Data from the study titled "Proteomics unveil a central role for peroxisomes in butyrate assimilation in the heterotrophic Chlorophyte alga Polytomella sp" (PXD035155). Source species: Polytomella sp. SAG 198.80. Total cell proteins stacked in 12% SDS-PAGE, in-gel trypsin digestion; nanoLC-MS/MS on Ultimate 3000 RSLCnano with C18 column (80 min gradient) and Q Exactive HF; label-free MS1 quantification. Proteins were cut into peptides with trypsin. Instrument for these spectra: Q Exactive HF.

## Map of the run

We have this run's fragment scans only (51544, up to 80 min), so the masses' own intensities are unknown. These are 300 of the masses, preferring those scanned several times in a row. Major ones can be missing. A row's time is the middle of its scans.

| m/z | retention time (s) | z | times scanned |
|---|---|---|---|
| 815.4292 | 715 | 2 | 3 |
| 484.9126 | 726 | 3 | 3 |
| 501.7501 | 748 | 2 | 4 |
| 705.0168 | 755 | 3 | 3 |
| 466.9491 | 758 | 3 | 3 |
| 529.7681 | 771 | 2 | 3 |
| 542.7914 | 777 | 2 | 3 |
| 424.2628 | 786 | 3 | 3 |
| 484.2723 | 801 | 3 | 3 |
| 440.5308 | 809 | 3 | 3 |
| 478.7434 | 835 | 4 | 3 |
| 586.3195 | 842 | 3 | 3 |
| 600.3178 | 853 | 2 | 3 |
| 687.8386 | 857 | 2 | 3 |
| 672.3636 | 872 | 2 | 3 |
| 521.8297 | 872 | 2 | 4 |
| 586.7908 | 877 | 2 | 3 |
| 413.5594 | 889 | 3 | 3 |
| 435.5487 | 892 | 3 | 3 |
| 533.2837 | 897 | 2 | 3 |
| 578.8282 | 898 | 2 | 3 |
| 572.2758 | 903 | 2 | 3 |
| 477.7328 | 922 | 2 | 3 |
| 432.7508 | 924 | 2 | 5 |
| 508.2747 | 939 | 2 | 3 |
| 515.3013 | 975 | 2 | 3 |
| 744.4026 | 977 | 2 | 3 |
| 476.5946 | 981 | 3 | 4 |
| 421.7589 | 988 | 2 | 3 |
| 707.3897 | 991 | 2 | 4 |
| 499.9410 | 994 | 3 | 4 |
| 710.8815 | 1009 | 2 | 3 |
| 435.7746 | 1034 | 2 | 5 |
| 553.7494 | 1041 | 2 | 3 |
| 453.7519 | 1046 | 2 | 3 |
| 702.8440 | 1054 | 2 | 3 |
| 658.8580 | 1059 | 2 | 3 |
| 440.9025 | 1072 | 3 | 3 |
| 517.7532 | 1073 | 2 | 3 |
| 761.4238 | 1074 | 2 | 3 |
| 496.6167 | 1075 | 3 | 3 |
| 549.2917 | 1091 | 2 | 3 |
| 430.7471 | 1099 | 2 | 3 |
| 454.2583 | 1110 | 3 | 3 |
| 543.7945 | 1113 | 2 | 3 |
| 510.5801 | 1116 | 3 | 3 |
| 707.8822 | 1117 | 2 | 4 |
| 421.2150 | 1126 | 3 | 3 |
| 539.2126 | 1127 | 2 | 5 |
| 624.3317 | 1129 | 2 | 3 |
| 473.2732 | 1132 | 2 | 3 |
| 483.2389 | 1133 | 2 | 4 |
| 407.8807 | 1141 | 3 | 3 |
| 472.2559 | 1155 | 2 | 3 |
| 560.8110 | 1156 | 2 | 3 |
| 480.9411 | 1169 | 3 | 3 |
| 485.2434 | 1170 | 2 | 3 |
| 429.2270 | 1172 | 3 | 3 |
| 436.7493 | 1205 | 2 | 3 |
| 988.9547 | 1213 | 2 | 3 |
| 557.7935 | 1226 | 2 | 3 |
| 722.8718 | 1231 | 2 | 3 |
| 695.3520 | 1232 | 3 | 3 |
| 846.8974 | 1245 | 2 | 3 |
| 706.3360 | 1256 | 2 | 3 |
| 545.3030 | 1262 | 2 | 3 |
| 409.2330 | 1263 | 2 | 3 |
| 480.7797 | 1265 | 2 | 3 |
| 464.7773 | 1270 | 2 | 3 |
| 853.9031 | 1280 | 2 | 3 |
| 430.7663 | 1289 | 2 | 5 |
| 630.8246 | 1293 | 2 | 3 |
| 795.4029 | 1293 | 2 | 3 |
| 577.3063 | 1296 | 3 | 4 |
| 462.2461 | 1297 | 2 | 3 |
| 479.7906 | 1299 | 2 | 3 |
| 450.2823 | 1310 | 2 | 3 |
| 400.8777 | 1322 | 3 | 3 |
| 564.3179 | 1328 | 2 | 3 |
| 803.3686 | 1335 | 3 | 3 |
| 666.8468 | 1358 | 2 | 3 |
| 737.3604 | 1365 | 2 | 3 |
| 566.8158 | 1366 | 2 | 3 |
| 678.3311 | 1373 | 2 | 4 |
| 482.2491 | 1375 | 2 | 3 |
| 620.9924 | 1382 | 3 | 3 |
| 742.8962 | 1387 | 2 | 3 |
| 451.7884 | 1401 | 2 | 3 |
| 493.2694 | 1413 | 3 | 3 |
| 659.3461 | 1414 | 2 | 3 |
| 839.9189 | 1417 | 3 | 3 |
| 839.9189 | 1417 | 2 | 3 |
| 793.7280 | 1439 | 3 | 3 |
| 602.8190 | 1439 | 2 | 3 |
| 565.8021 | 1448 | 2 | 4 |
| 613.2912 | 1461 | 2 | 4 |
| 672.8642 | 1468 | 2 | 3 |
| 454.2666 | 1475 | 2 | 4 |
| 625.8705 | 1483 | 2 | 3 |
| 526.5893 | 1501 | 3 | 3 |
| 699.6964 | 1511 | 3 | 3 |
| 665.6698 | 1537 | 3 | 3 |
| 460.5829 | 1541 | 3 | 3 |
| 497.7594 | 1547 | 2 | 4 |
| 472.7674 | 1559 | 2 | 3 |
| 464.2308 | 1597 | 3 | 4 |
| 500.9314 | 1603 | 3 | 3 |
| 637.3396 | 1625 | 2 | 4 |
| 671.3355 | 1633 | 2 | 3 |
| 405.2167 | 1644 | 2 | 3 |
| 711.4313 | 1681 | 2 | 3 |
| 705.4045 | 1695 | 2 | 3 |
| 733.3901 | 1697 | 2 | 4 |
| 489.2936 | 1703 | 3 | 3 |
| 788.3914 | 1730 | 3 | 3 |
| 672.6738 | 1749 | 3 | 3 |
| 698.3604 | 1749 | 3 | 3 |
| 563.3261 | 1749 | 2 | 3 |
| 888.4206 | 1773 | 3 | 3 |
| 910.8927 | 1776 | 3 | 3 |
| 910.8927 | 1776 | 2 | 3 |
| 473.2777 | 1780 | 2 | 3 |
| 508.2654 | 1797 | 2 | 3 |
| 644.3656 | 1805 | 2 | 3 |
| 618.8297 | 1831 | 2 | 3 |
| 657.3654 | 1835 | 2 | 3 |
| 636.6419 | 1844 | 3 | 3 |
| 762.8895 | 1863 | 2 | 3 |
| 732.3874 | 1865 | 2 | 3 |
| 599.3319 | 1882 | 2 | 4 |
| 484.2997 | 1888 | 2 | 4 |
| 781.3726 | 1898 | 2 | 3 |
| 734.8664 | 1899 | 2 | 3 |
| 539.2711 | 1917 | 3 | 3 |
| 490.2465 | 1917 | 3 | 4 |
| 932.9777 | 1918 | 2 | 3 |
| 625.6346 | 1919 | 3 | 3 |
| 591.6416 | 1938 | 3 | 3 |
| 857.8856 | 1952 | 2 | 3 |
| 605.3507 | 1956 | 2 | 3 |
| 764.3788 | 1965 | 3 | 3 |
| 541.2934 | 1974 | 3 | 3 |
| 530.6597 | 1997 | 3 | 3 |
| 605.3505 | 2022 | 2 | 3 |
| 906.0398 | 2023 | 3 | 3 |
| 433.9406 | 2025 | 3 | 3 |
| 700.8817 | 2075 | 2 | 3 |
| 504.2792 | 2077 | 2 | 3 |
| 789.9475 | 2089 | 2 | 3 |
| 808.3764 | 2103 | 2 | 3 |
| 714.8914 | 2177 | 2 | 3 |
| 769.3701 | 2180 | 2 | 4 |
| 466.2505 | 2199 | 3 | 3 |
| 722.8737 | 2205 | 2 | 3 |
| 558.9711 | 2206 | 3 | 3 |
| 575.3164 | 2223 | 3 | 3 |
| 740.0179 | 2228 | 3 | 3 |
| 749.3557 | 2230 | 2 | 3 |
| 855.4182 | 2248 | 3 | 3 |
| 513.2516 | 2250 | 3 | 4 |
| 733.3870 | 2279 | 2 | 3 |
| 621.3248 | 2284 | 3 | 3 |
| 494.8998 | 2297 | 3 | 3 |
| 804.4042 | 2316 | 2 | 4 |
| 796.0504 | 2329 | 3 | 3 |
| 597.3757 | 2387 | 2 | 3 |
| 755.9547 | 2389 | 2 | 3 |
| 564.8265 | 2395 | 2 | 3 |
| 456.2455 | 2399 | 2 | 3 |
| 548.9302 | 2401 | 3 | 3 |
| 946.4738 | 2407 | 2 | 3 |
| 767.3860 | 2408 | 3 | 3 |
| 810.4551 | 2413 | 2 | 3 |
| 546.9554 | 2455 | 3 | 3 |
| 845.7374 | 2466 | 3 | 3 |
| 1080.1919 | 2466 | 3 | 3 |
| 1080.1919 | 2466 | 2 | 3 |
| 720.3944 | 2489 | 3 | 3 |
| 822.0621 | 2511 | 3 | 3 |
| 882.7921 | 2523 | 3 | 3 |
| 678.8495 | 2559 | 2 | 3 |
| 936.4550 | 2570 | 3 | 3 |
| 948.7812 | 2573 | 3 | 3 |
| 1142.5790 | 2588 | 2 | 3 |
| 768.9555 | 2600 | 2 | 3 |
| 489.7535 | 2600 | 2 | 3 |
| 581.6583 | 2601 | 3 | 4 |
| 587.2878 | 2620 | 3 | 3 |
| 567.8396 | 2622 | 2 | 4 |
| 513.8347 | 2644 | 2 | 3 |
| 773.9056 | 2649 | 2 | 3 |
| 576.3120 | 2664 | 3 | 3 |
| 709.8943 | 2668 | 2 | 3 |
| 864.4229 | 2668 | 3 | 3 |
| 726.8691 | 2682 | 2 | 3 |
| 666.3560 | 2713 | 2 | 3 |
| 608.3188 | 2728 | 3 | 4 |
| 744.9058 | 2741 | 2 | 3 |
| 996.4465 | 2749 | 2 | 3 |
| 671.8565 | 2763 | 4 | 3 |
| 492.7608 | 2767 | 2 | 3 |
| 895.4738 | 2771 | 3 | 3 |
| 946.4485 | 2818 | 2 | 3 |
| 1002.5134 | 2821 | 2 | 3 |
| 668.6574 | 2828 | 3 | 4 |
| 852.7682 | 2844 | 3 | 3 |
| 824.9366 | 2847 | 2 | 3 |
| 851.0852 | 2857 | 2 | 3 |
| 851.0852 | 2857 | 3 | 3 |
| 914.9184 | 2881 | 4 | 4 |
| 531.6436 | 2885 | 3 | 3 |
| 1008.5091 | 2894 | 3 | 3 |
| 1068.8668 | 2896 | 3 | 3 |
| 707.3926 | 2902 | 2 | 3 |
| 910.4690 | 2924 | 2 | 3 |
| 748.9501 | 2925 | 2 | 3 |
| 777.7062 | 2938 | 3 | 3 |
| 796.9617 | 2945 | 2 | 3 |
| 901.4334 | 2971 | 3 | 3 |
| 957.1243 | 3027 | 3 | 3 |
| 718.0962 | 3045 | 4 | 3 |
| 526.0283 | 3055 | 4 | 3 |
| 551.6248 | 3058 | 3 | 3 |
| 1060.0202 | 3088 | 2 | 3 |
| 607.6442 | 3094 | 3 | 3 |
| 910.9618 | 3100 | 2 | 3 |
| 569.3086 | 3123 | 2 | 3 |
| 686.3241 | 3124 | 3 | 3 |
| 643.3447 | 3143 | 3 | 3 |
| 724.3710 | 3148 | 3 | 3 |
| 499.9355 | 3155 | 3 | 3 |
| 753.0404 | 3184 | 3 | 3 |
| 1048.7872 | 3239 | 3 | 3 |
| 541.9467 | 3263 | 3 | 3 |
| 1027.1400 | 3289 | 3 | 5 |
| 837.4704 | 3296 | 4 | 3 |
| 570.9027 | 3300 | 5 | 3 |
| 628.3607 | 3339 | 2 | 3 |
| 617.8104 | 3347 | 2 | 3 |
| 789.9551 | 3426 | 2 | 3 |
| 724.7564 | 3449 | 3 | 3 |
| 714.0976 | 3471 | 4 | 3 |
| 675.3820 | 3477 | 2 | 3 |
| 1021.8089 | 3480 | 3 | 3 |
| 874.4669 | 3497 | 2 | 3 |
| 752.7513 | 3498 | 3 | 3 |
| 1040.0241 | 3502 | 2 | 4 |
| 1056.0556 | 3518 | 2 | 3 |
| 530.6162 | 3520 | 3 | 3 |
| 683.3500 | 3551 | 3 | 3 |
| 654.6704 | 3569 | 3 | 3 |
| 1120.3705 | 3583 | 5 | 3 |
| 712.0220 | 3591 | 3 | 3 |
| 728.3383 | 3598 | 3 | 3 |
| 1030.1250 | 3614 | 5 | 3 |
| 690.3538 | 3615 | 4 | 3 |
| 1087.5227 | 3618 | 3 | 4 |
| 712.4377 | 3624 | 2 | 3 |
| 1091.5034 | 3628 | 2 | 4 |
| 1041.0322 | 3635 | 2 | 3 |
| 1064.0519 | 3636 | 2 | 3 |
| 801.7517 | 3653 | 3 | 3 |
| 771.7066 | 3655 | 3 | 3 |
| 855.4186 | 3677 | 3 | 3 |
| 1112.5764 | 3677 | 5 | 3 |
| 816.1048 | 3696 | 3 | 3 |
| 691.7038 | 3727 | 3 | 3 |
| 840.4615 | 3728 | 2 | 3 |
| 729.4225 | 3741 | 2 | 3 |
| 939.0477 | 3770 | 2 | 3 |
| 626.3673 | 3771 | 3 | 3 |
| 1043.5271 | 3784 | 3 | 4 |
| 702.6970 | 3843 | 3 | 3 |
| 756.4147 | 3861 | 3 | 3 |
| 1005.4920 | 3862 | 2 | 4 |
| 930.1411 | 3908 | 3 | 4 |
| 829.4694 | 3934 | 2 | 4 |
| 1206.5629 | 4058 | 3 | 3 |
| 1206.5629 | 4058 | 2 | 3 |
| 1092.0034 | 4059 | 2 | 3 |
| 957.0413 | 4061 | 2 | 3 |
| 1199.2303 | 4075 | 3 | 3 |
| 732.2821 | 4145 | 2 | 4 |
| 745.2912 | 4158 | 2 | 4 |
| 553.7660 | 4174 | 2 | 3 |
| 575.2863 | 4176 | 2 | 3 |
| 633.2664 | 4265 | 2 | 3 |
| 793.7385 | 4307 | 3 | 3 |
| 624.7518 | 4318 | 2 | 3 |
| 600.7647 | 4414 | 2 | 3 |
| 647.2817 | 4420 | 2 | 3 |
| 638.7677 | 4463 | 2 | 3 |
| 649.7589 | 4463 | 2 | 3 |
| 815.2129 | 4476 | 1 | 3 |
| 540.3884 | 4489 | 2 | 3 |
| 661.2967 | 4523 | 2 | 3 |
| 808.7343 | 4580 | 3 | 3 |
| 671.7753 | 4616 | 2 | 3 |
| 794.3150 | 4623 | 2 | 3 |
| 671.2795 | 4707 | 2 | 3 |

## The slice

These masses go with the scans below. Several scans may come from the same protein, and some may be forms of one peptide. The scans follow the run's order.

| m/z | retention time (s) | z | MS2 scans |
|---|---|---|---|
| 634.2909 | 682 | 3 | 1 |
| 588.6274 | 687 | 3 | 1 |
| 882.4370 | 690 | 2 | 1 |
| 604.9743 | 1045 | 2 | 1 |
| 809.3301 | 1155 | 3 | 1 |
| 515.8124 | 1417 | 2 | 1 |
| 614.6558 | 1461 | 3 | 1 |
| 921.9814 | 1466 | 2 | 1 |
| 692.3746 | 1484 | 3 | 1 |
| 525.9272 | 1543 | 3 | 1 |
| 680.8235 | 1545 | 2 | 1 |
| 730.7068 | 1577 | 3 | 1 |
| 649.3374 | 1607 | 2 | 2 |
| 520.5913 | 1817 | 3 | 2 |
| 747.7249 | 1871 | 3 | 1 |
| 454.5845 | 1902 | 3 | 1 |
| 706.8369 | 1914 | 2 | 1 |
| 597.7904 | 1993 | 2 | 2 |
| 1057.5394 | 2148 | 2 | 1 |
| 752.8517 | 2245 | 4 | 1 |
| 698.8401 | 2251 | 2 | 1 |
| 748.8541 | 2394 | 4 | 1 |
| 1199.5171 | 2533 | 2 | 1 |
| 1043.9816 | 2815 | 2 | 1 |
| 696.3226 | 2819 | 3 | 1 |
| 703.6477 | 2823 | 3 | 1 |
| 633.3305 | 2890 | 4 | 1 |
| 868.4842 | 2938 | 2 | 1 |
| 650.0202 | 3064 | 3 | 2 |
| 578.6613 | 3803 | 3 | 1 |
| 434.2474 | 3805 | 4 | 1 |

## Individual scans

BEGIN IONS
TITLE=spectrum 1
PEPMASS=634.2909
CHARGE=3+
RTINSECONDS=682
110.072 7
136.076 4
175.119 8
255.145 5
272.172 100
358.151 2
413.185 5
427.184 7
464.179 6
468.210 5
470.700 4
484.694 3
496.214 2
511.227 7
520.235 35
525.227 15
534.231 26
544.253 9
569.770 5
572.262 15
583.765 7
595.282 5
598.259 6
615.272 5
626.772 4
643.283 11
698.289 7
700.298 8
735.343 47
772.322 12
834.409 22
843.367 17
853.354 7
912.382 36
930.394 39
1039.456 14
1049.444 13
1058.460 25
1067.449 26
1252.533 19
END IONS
Candidates:
  VDYGHAEASHVYGQDPR | firm, 99%
Marked peaks: H immonium at 110.072, Y immonium at 136.076, y1 at 175.119, y2-NH3 at 255.145, y2 at 272.172, YGH internal at 358.151, YGQD internal at 464.179, b10-H2O++ at 525.227, b10++ at 534.231, b11++ at 583.765, b6 at 643.283, y6 at 735.343, b7 at 772.322, y7 at 834.409, b8 at 843.367, b9-H2O at 912.382, b9 at 930.394, a10 at 1039.456, b10-H2O at 1049.444, b10 at 1067.449

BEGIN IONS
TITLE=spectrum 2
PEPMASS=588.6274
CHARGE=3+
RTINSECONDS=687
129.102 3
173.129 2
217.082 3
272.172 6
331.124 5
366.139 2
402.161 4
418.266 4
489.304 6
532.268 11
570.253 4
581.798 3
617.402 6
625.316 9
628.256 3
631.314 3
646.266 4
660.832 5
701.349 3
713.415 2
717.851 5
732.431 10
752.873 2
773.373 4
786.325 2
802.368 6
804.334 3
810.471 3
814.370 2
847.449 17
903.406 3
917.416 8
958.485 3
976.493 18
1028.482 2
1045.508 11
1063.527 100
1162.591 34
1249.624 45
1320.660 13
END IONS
Candidates:
  ISENASVSEDDKASALK | firm, 99%
Marked peaks: y1-H2O at 129.102, a2 at 173.129, SE internal at 217.082, SEN internal at 331.124, SENA internal at 402.161, y4 at 418.266, y5 at 489.304, y10++ at 532.268, y11++ at 581.798, y6 at 617.402, y12++ at 625.316, y13++ at 660.832, b7 at 701.349, y14++ at 717.851, y7 at 732.431, y15-H2O++ at 773.373, y8 at 847.449, b9 at 917.416, y9-H2O at 958.485, y9 at 976.493, y10-H2O at 1045.508, y10 at 1063.527, y11 at 1162.591, y12 at 1249.624, y13 at 1320.660

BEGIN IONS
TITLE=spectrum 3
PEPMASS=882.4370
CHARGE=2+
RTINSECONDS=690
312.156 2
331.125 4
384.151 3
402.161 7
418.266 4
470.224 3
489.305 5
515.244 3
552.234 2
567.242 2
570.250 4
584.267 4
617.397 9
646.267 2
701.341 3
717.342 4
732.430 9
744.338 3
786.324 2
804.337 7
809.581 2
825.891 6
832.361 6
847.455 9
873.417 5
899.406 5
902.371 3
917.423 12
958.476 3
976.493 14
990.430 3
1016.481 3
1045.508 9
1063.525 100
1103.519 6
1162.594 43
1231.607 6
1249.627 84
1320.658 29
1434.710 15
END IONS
Same neutral mass as scan 2, in a different charge state and at about the same time. Shared peaks include scan 2's y6, y7, y8, y9, y10, y11, y12 and y13.
Candidates:
  ISENASVSEDDKASALK | firm, 99%
Marked peaks: b3-H2O at 312.156, SEN internal at 331.125, SENA internal at 402.161, y4 at 418.266, y5 at 489.305, b5 at 515.244, b6-H2O at 584.267, y6 at 617.397, b7 at 701.341, y7 at 732.430, b15-NH3++ at 744.338, y16++ at 825.891, y8 at 847.455, precursor-H2O++ at 873.417, b9-H2O at 899.406, b9 at 917.423, y9-H2O at 958.476, y9 at 976.493, y10-H2O at 1045.508, y10 at 1063.525, y11 at 1162.594, y12-H2O at 1231.607, y12 at 1249.627, y13 at 1320.658, y14 at 1434.710

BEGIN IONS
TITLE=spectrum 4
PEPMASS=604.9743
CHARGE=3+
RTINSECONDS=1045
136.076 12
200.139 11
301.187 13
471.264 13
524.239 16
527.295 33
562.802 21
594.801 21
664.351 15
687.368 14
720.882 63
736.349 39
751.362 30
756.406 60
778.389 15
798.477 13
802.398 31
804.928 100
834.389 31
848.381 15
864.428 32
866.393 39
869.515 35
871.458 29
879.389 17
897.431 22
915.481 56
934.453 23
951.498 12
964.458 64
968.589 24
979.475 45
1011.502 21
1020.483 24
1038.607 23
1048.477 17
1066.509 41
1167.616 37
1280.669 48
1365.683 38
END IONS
Candidates:
  GM[+15.9949]PASWEANRPSVIGPK | good, 90%
Marked peaks: y3 at 301.187, y13++ at 720.882, y14++ at 756.406, y15++ at 804.928, y10 at 1038.607
Probably co-isolated: QVLDNLTM[+15.9949]EK/2 at m/z 603.81, with y4 at 524.239, y6 at 751.362, y7 at 866.393, y8 at 979.475

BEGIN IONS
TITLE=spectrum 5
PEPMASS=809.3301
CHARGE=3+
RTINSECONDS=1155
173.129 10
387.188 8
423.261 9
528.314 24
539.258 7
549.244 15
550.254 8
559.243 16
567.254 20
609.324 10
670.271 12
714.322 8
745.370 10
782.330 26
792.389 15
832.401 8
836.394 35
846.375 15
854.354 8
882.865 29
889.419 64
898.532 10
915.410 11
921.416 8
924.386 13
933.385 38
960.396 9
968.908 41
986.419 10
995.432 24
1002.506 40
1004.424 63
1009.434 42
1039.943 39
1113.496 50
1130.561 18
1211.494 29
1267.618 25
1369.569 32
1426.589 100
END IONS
Candidates:
  C[+57.0215]M[+15.9949]EC[+57.0215]GTPFC[+57.0215]HQIGSGC[+57.0215]PLGNK | firm, 99%
Marked peaks: y5 at 528.314, y13++ at 714.322, y7 at 745.370, y8 at 832.401, y15++ at 836.394, y9 at 889.419, y17++ at 915.410, y18-H2O++ at 986.419, y18++ at 995.432, y10 at 1002.506, y11 at 1130.561, y12 at 1267.618

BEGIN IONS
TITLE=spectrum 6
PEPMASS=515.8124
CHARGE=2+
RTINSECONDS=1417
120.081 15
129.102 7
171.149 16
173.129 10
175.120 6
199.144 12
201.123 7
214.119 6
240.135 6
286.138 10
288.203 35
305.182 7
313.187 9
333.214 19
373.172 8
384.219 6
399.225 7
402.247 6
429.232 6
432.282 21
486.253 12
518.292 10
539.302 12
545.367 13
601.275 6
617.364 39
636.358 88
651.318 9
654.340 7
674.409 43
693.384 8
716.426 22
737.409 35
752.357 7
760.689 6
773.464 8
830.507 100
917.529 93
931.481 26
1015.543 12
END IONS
Candidates:
  LSGVEIVSVK | firm, 99%
Marked peaks: y1-H2O at 129.102, a2 at 173.129, b2 at 201.123, b3-H2O at 240.135, GVE internal at 286.138, y3 at 333.214, SGVE internal at 373.172, GVEI internal at 399.225, EIVS internal at 429.232, y4 at 432.282, b5 at 486.253, y5 at 545.367, y6 at 674.409, y8 at 830.507, y9 at 917.529

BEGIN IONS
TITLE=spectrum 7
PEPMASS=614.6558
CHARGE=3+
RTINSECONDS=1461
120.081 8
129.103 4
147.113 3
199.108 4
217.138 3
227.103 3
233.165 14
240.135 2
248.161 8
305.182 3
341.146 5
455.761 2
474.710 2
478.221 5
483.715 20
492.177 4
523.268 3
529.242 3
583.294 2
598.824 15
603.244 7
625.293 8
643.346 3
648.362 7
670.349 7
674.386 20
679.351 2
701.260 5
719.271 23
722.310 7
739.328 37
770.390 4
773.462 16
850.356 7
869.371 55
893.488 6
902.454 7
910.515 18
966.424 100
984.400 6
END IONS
Candidates:
  EGVNFVTNAHVGVNVSAK | good, 90%
Marked peaks: F immonium at 120.081, y1-H2O at 129.103, y1 at 147.113, y3 at 305.182, y9++ at 455.761, b5-H2O at 529.242, y12++ at 598.824, y13++ at 648.362, y7 at 674.386, y8 at 773.462, y9-NH3 at 893.488, y9 at 910.515

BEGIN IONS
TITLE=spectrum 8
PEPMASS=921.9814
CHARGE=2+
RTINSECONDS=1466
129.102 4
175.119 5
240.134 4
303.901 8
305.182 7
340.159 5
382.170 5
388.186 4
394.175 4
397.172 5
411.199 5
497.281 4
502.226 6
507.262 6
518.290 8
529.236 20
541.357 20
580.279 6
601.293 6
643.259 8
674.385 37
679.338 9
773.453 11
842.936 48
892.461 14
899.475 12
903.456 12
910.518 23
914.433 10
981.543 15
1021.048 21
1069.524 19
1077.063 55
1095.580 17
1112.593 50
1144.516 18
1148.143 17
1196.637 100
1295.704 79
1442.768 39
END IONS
Candidates:
  EGVNFVTNAHVGVNVSAK selected as M+1 | firm, 99%
Marked peaks: y1-H2O at 129.102, y3 at 305.182, b4-H2O at 382.170, y5 at 518.290, b5-H2O at 529.236, y7 at 674.385, y8 at 773.453, y9 at 910.518, b9-H2O at 914.433, y10 at 981.543, b10 at 1069.524, y11 at 1095.580, y12 at 1196.637, y13 at 1295.704, y14 at 1442.768

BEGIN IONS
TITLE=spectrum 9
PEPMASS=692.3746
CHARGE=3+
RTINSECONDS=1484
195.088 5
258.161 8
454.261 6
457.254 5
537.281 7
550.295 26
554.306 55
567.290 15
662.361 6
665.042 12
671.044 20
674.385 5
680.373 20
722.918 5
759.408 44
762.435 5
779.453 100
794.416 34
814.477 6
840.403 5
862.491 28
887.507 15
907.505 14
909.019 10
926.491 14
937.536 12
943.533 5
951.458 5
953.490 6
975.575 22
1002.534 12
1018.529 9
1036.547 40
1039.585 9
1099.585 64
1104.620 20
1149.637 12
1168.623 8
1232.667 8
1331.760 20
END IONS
Candidates:
  HGATSIINLELM[+15.9949]PKPPANR | firm, 99%
Marked peaks: b2 at 195.088, b9++ at 454.261, y4 at 457.254, y5-NH3 at 537.281, y5 at 554.306, b6 at 567.290, b7-H2O at 662.361, precursor-CH4SO+++ at 671.044, b7 at 680.373, y7-NH3 at 762.435, y7 at 779.453, b8 at 794.416, y8-CH4SO at 862.491, b9 at 907.505, y8 at 926.491, y9-CH4SO at 975.575, b10-H2O at 1018.529, b10 at 1036.547, y9 at 1039.585, y10-CH4SO at 1104.620, b11 at 1149.637, y10 at 1168.623, b12-CH4SO at 1232.667

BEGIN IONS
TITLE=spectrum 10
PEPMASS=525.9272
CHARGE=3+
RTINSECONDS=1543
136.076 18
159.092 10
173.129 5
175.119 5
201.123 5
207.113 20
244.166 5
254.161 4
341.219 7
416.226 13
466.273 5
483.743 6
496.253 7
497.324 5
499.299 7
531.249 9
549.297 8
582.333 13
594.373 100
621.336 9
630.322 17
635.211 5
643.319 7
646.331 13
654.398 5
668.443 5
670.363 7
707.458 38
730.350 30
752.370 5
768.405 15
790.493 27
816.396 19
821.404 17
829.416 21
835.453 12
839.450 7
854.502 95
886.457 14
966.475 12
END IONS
Candidates:
  AYDEGWM[+15.9949]IPRPPK | firm, 99%
Marked peaks: Y immonium at 136.076, W immonium at 159.092, a2 at 207.113, y2 at 244.166, PR internal at 254.161, y3 at 341.219, y4 at 497.324, y9++ at 549.297, y5 at 594.373, y6 at 707.458, y7-CH4SO at 790.493, y7 at 854.502

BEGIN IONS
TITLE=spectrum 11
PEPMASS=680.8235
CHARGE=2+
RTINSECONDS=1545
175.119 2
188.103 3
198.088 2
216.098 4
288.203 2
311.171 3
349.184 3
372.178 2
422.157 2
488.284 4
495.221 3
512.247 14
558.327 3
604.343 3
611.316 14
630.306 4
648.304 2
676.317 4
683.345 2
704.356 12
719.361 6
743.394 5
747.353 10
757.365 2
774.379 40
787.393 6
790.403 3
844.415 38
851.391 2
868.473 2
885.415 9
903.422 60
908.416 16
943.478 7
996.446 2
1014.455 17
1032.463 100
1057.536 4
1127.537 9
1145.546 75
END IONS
Candidates:
  NTLEEYVYSSR | firm, 99%
Marked peaks: y1 at 175.119, a2 at 188.103, b2-H2O at 198.088, b2 at 216.098, b3-H2O at 311.171, y3 at 349.184, LEE internal at 372.178, EEY internal at 422.157, y4-NH3 at 495.221, y4 at 512.247, y5 at 611.316, y6 at 774.379, y7-H2O at 885.415, y7 at 903.422, y8-H2O at 1014.455, y8 at 1032.463, y9-H2O at 1127.537, y9 at 1145.546

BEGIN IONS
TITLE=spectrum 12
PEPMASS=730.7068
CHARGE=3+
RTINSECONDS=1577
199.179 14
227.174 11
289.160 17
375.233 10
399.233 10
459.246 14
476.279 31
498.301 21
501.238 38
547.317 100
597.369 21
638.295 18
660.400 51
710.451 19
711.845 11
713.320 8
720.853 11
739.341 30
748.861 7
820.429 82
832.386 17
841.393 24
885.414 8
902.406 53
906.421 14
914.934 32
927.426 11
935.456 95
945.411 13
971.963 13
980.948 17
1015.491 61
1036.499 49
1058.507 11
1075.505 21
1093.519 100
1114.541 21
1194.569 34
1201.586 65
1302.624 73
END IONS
Candidates:
  GKNVVVIGGGDTGTDC[+57.0215]IATSLR | firm, 99%
Marked peaks: y3 at 375.233, b4 at 399.233, y4 at 476.279, b5 at 498.301, y5 at 547.317, b6 at 597.369, y6 at 660.400, b7 at 710.451, y7 at 820.429, y8 at 935.456, y9 at 1036.499, y10-H2O at 1075.505, y10 at 1093.519, y11 at 1194.569

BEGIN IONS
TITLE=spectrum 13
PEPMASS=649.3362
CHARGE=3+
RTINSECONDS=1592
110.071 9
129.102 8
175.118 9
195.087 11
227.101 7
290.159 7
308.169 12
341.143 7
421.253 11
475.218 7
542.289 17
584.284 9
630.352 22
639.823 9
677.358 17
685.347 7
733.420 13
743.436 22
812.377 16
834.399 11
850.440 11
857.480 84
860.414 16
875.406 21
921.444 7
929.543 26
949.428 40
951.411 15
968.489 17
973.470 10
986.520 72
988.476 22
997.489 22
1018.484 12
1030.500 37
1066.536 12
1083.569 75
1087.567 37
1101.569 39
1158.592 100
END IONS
Candidates: none found

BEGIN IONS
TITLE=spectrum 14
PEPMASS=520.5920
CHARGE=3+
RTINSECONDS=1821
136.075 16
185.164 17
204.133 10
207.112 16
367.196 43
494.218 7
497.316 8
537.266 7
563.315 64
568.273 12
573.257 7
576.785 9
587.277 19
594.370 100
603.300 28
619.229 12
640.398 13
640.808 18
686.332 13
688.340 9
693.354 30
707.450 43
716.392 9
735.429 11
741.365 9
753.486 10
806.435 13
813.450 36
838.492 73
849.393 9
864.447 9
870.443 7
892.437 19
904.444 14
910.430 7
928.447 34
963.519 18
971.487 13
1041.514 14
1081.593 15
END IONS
Compared with scan 10, this peptide measures about 16.01 Da lighter. Recurring here: scan 10's y4, y5 and y6. Shifted by that mass: scan 10's y7 to 838.492.
Candidates:
  AYDEGWMIPRPPK | good, 90%
Marked peaks: Y immonium at 136.075, a2 at 207.112, y4 at 497.316, y5 at 594.370, y6 at 707.450, y7 at 838.492, y9 at 1081.593

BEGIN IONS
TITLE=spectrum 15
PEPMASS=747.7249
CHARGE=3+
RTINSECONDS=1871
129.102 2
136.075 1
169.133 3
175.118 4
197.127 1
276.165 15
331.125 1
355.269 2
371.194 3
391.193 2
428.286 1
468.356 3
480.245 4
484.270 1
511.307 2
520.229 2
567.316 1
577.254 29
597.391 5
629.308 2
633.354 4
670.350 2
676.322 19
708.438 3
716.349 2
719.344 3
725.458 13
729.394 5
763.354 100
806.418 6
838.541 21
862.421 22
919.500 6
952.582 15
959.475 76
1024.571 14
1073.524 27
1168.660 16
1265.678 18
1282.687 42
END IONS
Candidates:
  KLILEQINSENPVSVGEDTR | firm, 99%
Marked peaks: b3-H2O++ at 169.133, y1 at 175.118, PV internal at 197.127, y2 at 276.165, NSE internal at 331.125, b3 at 355.269, y3 at 391.193, b4 at 468.356, y9++ at 480.245, b9-H2O++ at 511.307, y4 at 520.229, y5 at 577.254, b5 at 597.391, y6 at 676.322, b6-NH3 at 708.438, b6 at 725.458, y7 at 763.354, b7 at 838.541, y8 at 862.421, b8 at 952.582, y9 at 959.475, y10 at 1073.524, b10 at 1168.660, b11-NH3 at 1265.678, b11 at 1282.687

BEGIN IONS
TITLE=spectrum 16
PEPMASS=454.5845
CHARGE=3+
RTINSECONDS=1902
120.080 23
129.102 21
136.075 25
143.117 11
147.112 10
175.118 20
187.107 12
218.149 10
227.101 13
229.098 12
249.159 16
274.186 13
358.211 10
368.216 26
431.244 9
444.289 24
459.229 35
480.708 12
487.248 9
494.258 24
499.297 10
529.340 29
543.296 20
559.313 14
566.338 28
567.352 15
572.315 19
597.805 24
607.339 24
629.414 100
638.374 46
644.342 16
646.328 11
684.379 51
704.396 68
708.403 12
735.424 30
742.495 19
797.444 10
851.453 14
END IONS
Candidates:
  PEVGKFPLFEAK | firm, 99%
Marked peaks: F immonium at 120.080, y1-H2O at 129.102, y1 at 147.112, y2 at 218.149, b2 at 227.101, FPL internal at 358.211, y4 at 494.258, y10-H2O++ at 559.313, y5 at 607.339, y6 at 704.396, y7 at 851.453

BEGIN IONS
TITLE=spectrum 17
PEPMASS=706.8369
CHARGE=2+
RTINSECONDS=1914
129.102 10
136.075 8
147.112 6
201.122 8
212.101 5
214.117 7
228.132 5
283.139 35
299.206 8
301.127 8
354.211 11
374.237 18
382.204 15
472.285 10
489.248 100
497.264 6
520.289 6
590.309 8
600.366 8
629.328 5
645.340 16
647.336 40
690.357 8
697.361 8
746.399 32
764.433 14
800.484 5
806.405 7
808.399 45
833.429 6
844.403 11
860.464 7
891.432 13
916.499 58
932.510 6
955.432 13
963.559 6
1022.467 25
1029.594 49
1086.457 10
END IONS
Candidates:
  VGGLMM[+15.9949]YGVPNMK | firm, 98%
Marked peaks: a2 at 129.102, Y immonium at 136.075, y1 at 147.112, b3 at 214.117, GGL internal at 228.132, y4 at 489.248, y6 at 645.340, y7 at 808.399, y8-CH4SO at 891.432, y8 at 955.432, y9-CH4SO at 1022.467, y9 at 1086.457

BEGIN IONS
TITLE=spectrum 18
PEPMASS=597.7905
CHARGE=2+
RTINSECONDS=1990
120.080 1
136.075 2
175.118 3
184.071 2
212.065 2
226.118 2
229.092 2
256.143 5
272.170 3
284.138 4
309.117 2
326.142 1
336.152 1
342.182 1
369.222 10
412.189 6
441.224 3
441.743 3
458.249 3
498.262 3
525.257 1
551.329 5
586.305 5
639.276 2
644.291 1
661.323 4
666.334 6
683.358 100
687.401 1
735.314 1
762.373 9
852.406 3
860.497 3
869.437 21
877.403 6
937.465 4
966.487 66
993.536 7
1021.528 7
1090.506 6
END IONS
Candidates:
  NNPWPQWPR | firm, 99%
Marked peaks: y1 at 175.118, b2-NH3 at 212.065, PQ internal at 226.118, b2 at 229.092, PW-CO internal at 256.143, y2 at 272.170, PW internal at 284.138, b3-NH3 at 309.117, b3 at 326.142, y5++ at 342.182, y3-NH3 at 441.224, y3 at 458.249, y4 at 586.305, y5-NH3 at 666.334, y5 at 683.358, y6-NH3 at 852.406, y6 at 869.437, y7 at 966.487

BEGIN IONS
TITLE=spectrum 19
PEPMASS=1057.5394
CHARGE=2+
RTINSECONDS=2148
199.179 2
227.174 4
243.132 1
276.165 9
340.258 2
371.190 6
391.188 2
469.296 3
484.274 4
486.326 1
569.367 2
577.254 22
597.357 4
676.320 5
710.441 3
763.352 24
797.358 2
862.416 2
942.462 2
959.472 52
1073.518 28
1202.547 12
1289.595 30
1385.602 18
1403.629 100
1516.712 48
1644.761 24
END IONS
Candidates:
  LILEQINSENPVSVGEDTR selected as M+1 | firm, 99%
Marked peaks: a2 at 199.179, b2 at 227.174, LE internal at 243.132, y2 at 276.165, b3 at 340.258, LEQ internal at 371.190, y3 at 391.188, b4 at 469.296, ILEQ internal at 484.274, y5 at 577.254, b5 at 597.357, y6 at 676.320, b6 at 710.441, y7 at 763.352, y8 at 862.416, y9 at 959.472, y10 at 1073.518, y11 at 1202.547, y12 at 1289.595, y13-H2O at 1385.602, y13 at 1403.629, y14 at 1516.712, y15 at 1644.761

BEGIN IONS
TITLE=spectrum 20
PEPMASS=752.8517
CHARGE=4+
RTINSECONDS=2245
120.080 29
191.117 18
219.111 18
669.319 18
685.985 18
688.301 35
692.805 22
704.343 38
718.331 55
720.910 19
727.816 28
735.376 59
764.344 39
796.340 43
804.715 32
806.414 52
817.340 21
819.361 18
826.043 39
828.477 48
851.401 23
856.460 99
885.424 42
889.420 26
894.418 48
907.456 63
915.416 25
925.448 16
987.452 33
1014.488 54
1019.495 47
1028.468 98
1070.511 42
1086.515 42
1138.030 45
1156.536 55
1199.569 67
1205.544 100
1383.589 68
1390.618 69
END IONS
Candidates:
  FAASGVHGLSYDVLHAYFQQEHEM[+15.9949]QK | good, 90%
Marked peaks: F immonium at 120.080, a2 at 191.117, b2 at 219.111, y5 at 688.301, y11++ at 727.816, y12-CH4SO++ at 764.344, y12++ at 796.340, y6 at 817.340, y20+++ at 826.043, b12 at 1205.544, y10 at 1383.589, y11-CH4SO at 1390.618

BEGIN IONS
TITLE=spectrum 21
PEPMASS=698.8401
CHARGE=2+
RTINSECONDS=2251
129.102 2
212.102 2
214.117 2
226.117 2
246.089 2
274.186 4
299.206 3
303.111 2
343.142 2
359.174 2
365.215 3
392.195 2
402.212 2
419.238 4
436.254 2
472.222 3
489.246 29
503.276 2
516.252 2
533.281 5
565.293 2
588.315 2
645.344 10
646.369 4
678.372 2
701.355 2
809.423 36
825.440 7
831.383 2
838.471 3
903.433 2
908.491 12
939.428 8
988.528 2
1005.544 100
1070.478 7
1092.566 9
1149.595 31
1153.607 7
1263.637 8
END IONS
Compared with scan 17, the neutral mass is about 15.99 Da lighter. The peaks in common include scan 17's b3 and y4. Moved by the same mass: scan 17's y9 to 1070.478.
Candidates:
  VGGLMMYGVPNMK | firm, 99%
Marked peaks: a2 at 129.102, b3 at 214.117, y3 at 392.195, y4-NH3 at 472.222, y4 at 489.246, y5 at 588.315, y9 at 1070.478

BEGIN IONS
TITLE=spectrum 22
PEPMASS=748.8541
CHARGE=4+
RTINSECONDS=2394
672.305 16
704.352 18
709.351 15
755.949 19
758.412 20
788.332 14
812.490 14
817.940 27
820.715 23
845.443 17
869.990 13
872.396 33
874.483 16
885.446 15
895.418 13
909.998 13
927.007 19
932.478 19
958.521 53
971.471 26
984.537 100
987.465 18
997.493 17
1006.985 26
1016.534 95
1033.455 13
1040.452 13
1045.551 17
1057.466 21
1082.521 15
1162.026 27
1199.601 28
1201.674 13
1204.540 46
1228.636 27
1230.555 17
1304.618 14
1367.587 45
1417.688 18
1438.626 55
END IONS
Against scan 20, this peptide measures about 15.99 Da lighter. Moved by the same mass, divided by the ion's charge: that scan's y5 to 672.305, y10 to 1367.587, y12++ to 788.332, y20+++ to 820.715.
Candidates:
  FAASGVHGLSYDVLHAYFQQEHEMQK | good, 90%
Marked peaks: y5 at 672.305, b14++ at 709.351, y12++ at 788.332, y20+++ at 820.715, y16++ at 1033.455, y8-NH3 at 1040.452, y8 at 1057.466, y19++ at 1162.026, y9 at 1204.540, y20++ at 1230.555, b13 at 1304.618, y10 at 1367.587, b14 at 1417.688, y11 at 1438.626

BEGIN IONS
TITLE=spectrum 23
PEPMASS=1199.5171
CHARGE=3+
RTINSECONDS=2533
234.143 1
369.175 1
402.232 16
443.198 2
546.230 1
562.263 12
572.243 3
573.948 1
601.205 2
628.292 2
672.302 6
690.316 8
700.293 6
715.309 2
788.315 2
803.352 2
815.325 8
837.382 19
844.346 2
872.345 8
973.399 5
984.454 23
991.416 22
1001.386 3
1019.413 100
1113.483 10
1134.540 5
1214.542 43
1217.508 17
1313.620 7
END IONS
Candidates:
  HAAYEGADGFPTSTTSASADTDEVTEFFQC[+57.0215]PASK selected as M+1 | good, 90%
Marked peaks: y2 at 234.143, y4 at 402.232, b4 at 443.198, y5 at 562.263, b5 at 572.243, y6-H2O at 672.302, y6 at 690.316, b7 at 700.293, b8 at 815.325, y7 at 837.382, a9 at 844.346, b9 at 872.345, y8 at 984.454, a10 at 991.416, b10-H2O at 1001.386, b10 at 1019.413, y9 at 1113.483, y10 at 1214.542, b12 at 1217.508, y11 at 1313.620

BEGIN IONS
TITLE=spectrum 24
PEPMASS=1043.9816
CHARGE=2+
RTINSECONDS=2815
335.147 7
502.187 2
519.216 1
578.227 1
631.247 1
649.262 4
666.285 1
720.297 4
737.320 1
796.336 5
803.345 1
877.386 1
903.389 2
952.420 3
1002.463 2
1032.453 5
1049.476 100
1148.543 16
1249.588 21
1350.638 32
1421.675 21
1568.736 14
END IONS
Candidates:
  ANFGEFATTVPGVFAAGDC[+57.0215]R | firm, 99%
Marked peaks: y2 at 335.147, b5-NH3 at 502.187, b5 at 519.216, y5 at 578.227, y6 at 649.262, b6 at 666.285, b7-NH3 at 720.297, b7 at 737.320, y7 at 796.336, y8-H2O at 877.386, y9 at 952.420, y10-NH3 at 1032.453, y10 at 1049.476, y11 at 1148.543, y12 at 1249.588, y13 at 1350.638, y14 at 1421.675, y15 at 1568.736

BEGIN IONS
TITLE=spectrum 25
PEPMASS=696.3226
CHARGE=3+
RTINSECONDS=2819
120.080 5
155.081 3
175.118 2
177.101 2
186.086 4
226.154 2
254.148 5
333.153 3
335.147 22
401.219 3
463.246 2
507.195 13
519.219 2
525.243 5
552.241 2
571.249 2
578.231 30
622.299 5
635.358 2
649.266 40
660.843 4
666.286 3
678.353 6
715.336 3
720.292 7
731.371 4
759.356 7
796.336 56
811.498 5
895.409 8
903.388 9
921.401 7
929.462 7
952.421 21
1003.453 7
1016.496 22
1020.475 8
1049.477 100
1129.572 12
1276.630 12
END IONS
Same neutral mass as scan 24, in a different charge state and at about the same time. Recurring here: scan 24's b5, b6, y2, y5, y6, y7, y9 and y10.
Candidates:
  ANFGEFATTVPGVFAAGDC[+57.0215]R | firm, 99%
Marked peaks: F immonium at 120.080, PG internal at 155.081, y1 at 175.118, b2 at 186.086, VPG internal at 254.148, b3 at 333.153, y2 at 335.147, PGVF internal at 401.219, y4 at 507.195, b5 at 519.219, y10++ at 525.243, y5 at 578.231, y6 at 649.266, b6 at 666.286, b7-NH3 at 720.292, y7 at 796.336, y8 at 895.409, b9-H2O at 921.401, y9 at 952.421, b10-H2O at 1020.475, y10 at 1049.477

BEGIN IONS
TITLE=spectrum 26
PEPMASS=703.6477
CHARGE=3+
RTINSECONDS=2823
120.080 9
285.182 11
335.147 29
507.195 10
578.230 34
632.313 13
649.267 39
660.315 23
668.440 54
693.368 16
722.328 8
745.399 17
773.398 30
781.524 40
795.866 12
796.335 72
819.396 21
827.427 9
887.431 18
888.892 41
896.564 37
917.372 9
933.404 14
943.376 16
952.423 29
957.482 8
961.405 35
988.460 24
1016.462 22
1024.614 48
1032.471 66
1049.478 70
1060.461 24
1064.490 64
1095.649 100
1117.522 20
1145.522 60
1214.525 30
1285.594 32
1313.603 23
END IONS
Candidates: none found

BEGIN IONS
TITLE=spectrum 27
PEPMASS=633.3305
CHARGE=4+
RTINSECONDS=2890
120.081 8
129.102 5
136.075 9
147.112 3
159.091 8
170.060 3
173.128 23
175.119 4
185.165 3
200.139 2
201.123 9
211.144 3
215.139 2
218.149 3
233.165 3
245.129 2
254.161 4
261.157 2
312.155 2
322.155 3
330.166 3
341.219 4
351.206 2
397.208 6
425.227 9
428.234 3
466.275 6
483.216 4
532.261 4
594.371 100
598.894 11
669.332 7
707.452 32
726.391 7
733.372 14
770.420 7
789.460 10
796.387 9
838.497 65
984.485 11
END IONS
Compared with scan 14, the neutral mass is about 970.54 Da heavier. Shared peaks include scan 14's y5, y6 and y7.
Candidates:
  SIEATIIDKAYDEGWMIPRPPK | good, 90%
Marked peaks: y1-H2O at 129.102, Y immonium at 136.075, y1 at 147.112, W immonium at 159.091, a2 at 173.128, KA internal at 200.139, b2 at 201.123, IP internal at 211.144, TI internal at 215.139, PR internal at 254.161, b3-H2O at 312.155, b3 at 330.166, y3 at 341.219, y5 at 594.371, y6 at 707.452, y7 at 838.497

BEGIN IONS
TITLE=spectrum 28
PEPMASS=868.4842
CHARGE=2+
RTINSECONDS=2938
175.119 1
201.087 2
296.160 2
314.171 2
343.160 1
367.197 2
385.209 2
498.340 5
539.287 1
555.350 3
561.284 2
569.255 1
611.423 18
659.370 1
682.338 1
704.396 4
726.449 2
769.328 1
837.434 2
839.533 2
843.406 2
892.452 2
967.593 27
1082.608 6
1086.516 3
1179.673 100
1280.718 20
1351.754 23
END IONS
Candidates:
  EALAATPDGALDLPLIR | firm, 99%
Marked peaks: y1 at 175.119, b2 at 201.087, b3-H2O at 296.160, b3 at 314.171, b4-H2O at 367.197, b4 at 385.209, y4 at 498.340, b6-H2O at 539.287, PDGALD internal at 569.255, y5 at 611.423, y6 at 726.449, y7 at 839.533, y9 at 967.593, y11 at 1179.673, y12 at 1280.718, y13 at 1351.754

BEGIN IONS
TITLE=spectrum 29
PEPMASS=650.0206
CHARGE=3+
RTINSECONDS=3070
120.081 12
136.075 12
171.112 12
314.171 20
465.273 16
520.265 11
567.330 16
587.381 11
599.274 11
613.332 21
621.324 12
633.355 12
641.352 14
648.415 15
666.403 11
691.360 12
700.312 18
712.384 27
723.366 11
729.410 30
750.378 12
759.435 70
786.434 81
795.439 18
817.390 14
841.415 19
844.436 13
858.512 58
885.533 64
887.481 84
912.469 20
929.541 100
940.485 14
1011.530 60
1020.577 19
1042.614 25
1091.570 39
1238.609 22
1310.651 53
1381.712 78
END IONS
Candidates:
  AELVLLAM[+15.9949]GFTGPEATLAK | good, 90%
Marked peaks: F immonium at 120.081, b3 at 314.171, y7-NH3 at 712.384, y7 at 729.410, y8 at 786.434, y9 at 887.481, y11 at 1091.570, y12 at 1238.609

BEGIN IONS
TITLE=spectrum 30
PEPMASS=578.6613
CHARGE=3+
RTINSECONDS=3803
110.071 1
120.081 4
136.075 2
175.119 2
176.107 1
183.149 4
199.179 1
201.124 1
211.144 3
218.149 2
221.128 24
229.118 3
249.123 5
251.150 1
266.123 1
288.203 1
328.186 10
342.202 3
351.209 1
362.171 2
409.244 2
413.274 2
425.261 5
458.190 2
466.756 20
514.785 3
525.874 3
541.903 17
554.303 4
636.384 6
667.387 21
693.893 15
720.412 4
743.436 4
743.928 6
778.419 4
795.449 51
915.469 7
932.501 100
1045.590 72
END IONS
Candidates:
  TFVDLIIHQIEHLR | firm, 99%
Marked peaks: H immonium at 110.071, F immonium at 120.081, y1 at 175.119, DL-CO internal at 201.124, a2 at 221.128, DL internal at 229.118, b2 at 249.123, IH internal at 251.150, HQ internal at 266.123, y2 at 288.203, VDL internal at 328.186, DLI internal at 342.202, FVD internal at 362.171, y3 at 425.261, y7++ at 466.756, y8-NH3++ at 514.785, y4 at 554.303, y10++ at 636.384, y5 at 667.387, y11++ at 693.893, y12++ at 743.436, y6-NH3 at 778.419, y6 at 795.449, y7-NH3 at 915.469, y7 at 932.501, y8 at 1045.590

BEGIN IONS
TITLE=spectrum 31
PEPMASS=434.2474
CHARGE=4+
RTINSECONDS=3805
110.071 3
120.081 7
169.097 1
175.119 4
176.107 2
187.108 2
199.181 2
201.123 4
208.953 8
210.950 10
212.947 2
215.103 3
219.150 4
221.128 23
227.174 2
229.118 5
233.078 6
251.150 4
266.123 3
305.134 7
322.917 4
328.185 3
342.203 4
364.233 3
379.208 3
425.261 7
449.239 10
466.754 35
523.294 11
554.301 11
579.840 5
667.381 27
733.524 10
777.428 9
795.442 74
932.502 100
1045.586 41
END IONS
Same neutral mass as scan 30, in a different charge state and at about the same time. Recurring here: scan 30's y1, y3, y4, y5, y6, y7, y7++ and y8.
Candidates:
  TFVDLIIHQIEHLR | firm, 98%
Marked peaks: H immonium at 110.071, F immonium at 120.081, y1 at 175.119, VD-CO internal at 187.108, LI-CO internal at 199.181, DL-CO internal at 201.123, VD internal at 215.103, a2 at 221.128, LI internal at 227.174, DL internal at 229.118, IH internal at 251.150, HQ internal at 266.123, VDL internal at 328.185, DLI internal at 342.203, IIH internal at 364.233, IHQ internal at 379.208, y3 at 425.261, y7++ at 466.754, y8++ at 523.294, y4 at 554.301, y9++ at 579.840, y5 at 667.381, y6-H2O at 777.428, y6 at 795.442, y7 at 932.502, y8 at 1045.586

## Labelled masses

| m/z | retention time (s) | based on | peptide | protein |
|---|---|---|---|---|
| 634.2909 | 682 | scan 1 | VDYGHAEASHVYGQDPR | Glutamate synthase (A0A7S0VFS1) |
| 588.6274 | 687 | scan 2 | ISENASVSEDDKASALK | Uncharacterized protein (A0A7S0V3W5) |
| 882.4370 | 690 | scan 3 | ISENASVSEDDKASALK | Uncharacterized protein (A0A7S0V3W5) |
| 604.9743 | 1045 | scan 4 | GM[+15.9949]PASWEANRPSVIGPK | Glutamate synthase (A0A7S0VFS1) |
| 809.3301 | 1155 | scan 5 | C[+57.0215]M[+15.9949]EC[+57.0215]GTPFC[+57.0215]HQIGSGC[+57.0215]PLGNK | Glutamate synthase (A0A7S0VFS1) |
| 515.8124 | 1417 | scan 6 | LSGVEIVSVK | Glutamate synthase (A0A7S0VFS1) |
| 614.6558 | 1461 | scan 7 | EGVNFVTNAHVGVNVSAK | Glutamate synthase (A0A7S0VFS1) |
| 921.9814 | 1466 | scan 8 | EGVNFVTNAHVGVNVSAK selected as M+1 | Glutamate synthase (A0A7S0VFS1) |
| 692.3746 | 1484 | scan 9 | HGATSIINLELM[+15.9949]PKPPANR | Glutamate synthase (A0A7S0VFS1) |
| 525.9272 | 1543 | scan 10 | AYDEGWM[+15.9949]IPRPPK | Glutamate synthase (A0A7S0VFS1) |
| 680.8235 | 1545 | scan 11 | NTLEEYVYSSR | Uncharacterized protein (A0A7S0V3W5) |
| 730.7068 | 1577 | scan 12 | GKNVVVIGGGDTGTDC[+57.0215]IATSLR | Glutamate synthase (A0A7S0VFS1) |
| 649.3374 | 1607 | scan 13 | no label | - |
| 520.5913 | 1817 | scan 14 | AYDEGWMIPRPPK | Glutamate synthase (A0A7S0VFS1) |
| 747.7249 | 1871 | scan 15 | KLILEQINSENPVSVGEDTR | WW domain-containing protein (A0A7S0YAY8) |
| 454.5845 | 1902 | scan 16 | PEVGKFPLFEAK | UTP--glucose-1-phosphate uridylyltransferase (A0A7S0UYF8) |
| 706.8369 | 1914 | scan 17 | VGGLMM[+15.9949]YGVPNMK | Glutamate synthase (A0A7S0VFS1) |
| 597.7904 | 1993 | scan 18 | NNPWPQWPR | Glutamate synthase (A0A7S0VFS1) |
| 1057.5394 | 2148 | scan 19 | LILEQINSENPVSVGEDTR selected as M+1 | WW domain-containing protein (A0A7S0YAY8) |
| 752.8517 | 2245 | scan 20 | FAASGVHGLSYDVLHAYFQQEHEM[+15.9949]QK | Uncharacterized protein (A0A7S0V3W5) |
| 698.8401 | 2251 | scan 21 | VGGLMMYGVPNMK | Glutamate synthase (A0A7S0VFS1) |
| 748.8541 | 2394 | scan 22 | FAASGVHGLSYDVLHAYFQQEHEMQK | Uncharacterized protein (A0A7S0V3W5) |
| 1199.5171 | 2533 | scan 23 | HAAYEGADGFPTSTTSASADTDEVTEFFQC[+57.0215]PASK selected as M+1 | WW domain-containing protein (A0A7S0YAY8) |
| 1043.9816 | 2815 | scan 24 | ANFGEFATTVPGVFAAGDC[+57.0215]R | Glutamate synthase (A0A7S0VFS1) |
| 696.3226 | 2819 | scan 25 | ANFGEFATTVPGVFAAGDC[+57.0215]R | Glutamate synthase (A0A7S0VFS1) |
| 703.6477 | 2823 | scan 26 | no label | - |
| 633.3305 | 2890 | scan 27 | SIEATIIDKAYDEGWMIPRPPK | Glutamate synthase (A0A7S0VFS1) |
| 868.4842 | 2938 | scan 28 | EALAATPDGALDLPLIR | UTP--glucose-1-phosphate uridylyltransferase (A0A7S0UYF8) |
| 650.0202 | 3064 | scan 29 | AELVLLAM[+15.9949]GFTGPEATLAK | Glutamate synthase (A0A7S0VFS1) |
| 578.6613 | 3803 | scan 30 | TFVDLIIHQIEHLR | UTP--glucose-1-phosphate uridylyltransferase (A0A7S0UYF8) |
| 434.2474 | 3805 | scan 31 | TFVDLIIHQIEHLR | UTP--glucose-1-phosphate uridylyltransferase (A0A7S0UYF8) |

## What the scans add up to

- Scans 1, 4, 5, 6, 7, 8, 9, 10, 12, 14, 17, 18, 21, 24, 25, 27 and 29: 13 peptides of Glutamate synthase (PPAR00522_LOCUS19646, A0A7S0VFS1, Polytomella parva). These scans cover residues 14-30, 85-105, 160-181, 220-232, 249-266, 326-366, 369-377, 381-397, 414-423, 447-465 and 479-498 of its 538 residues.
- Scans 2, 3, 11, 20 and 22: 3 peptides of Uncharacterized protein (PPAR00522_LOCUS9772, A0A7S0V3W5, Polytomella parva). These scans cover residues 99-124, 137-147 and 150-166 of its 206 residues.
- Scans 15, 19 and 23: 3 peptides of WW domain-containing protein (PPAR00522_LOCUS6540, A0A7S0YAY8, Polytomella parva). These scans cover residues 70-103 and 153-172 of its 455 residues.
- Scans 16, 28, 30 and 31: 3 peptides of UTP--glucose-1-phosphate uridylyltransferase (PPAR00522_LOCUS8569, A0A7S0UYF8, Polytomella parva). These scans cover residues 2-13, 103-116 and 303-319 of its 514 residues.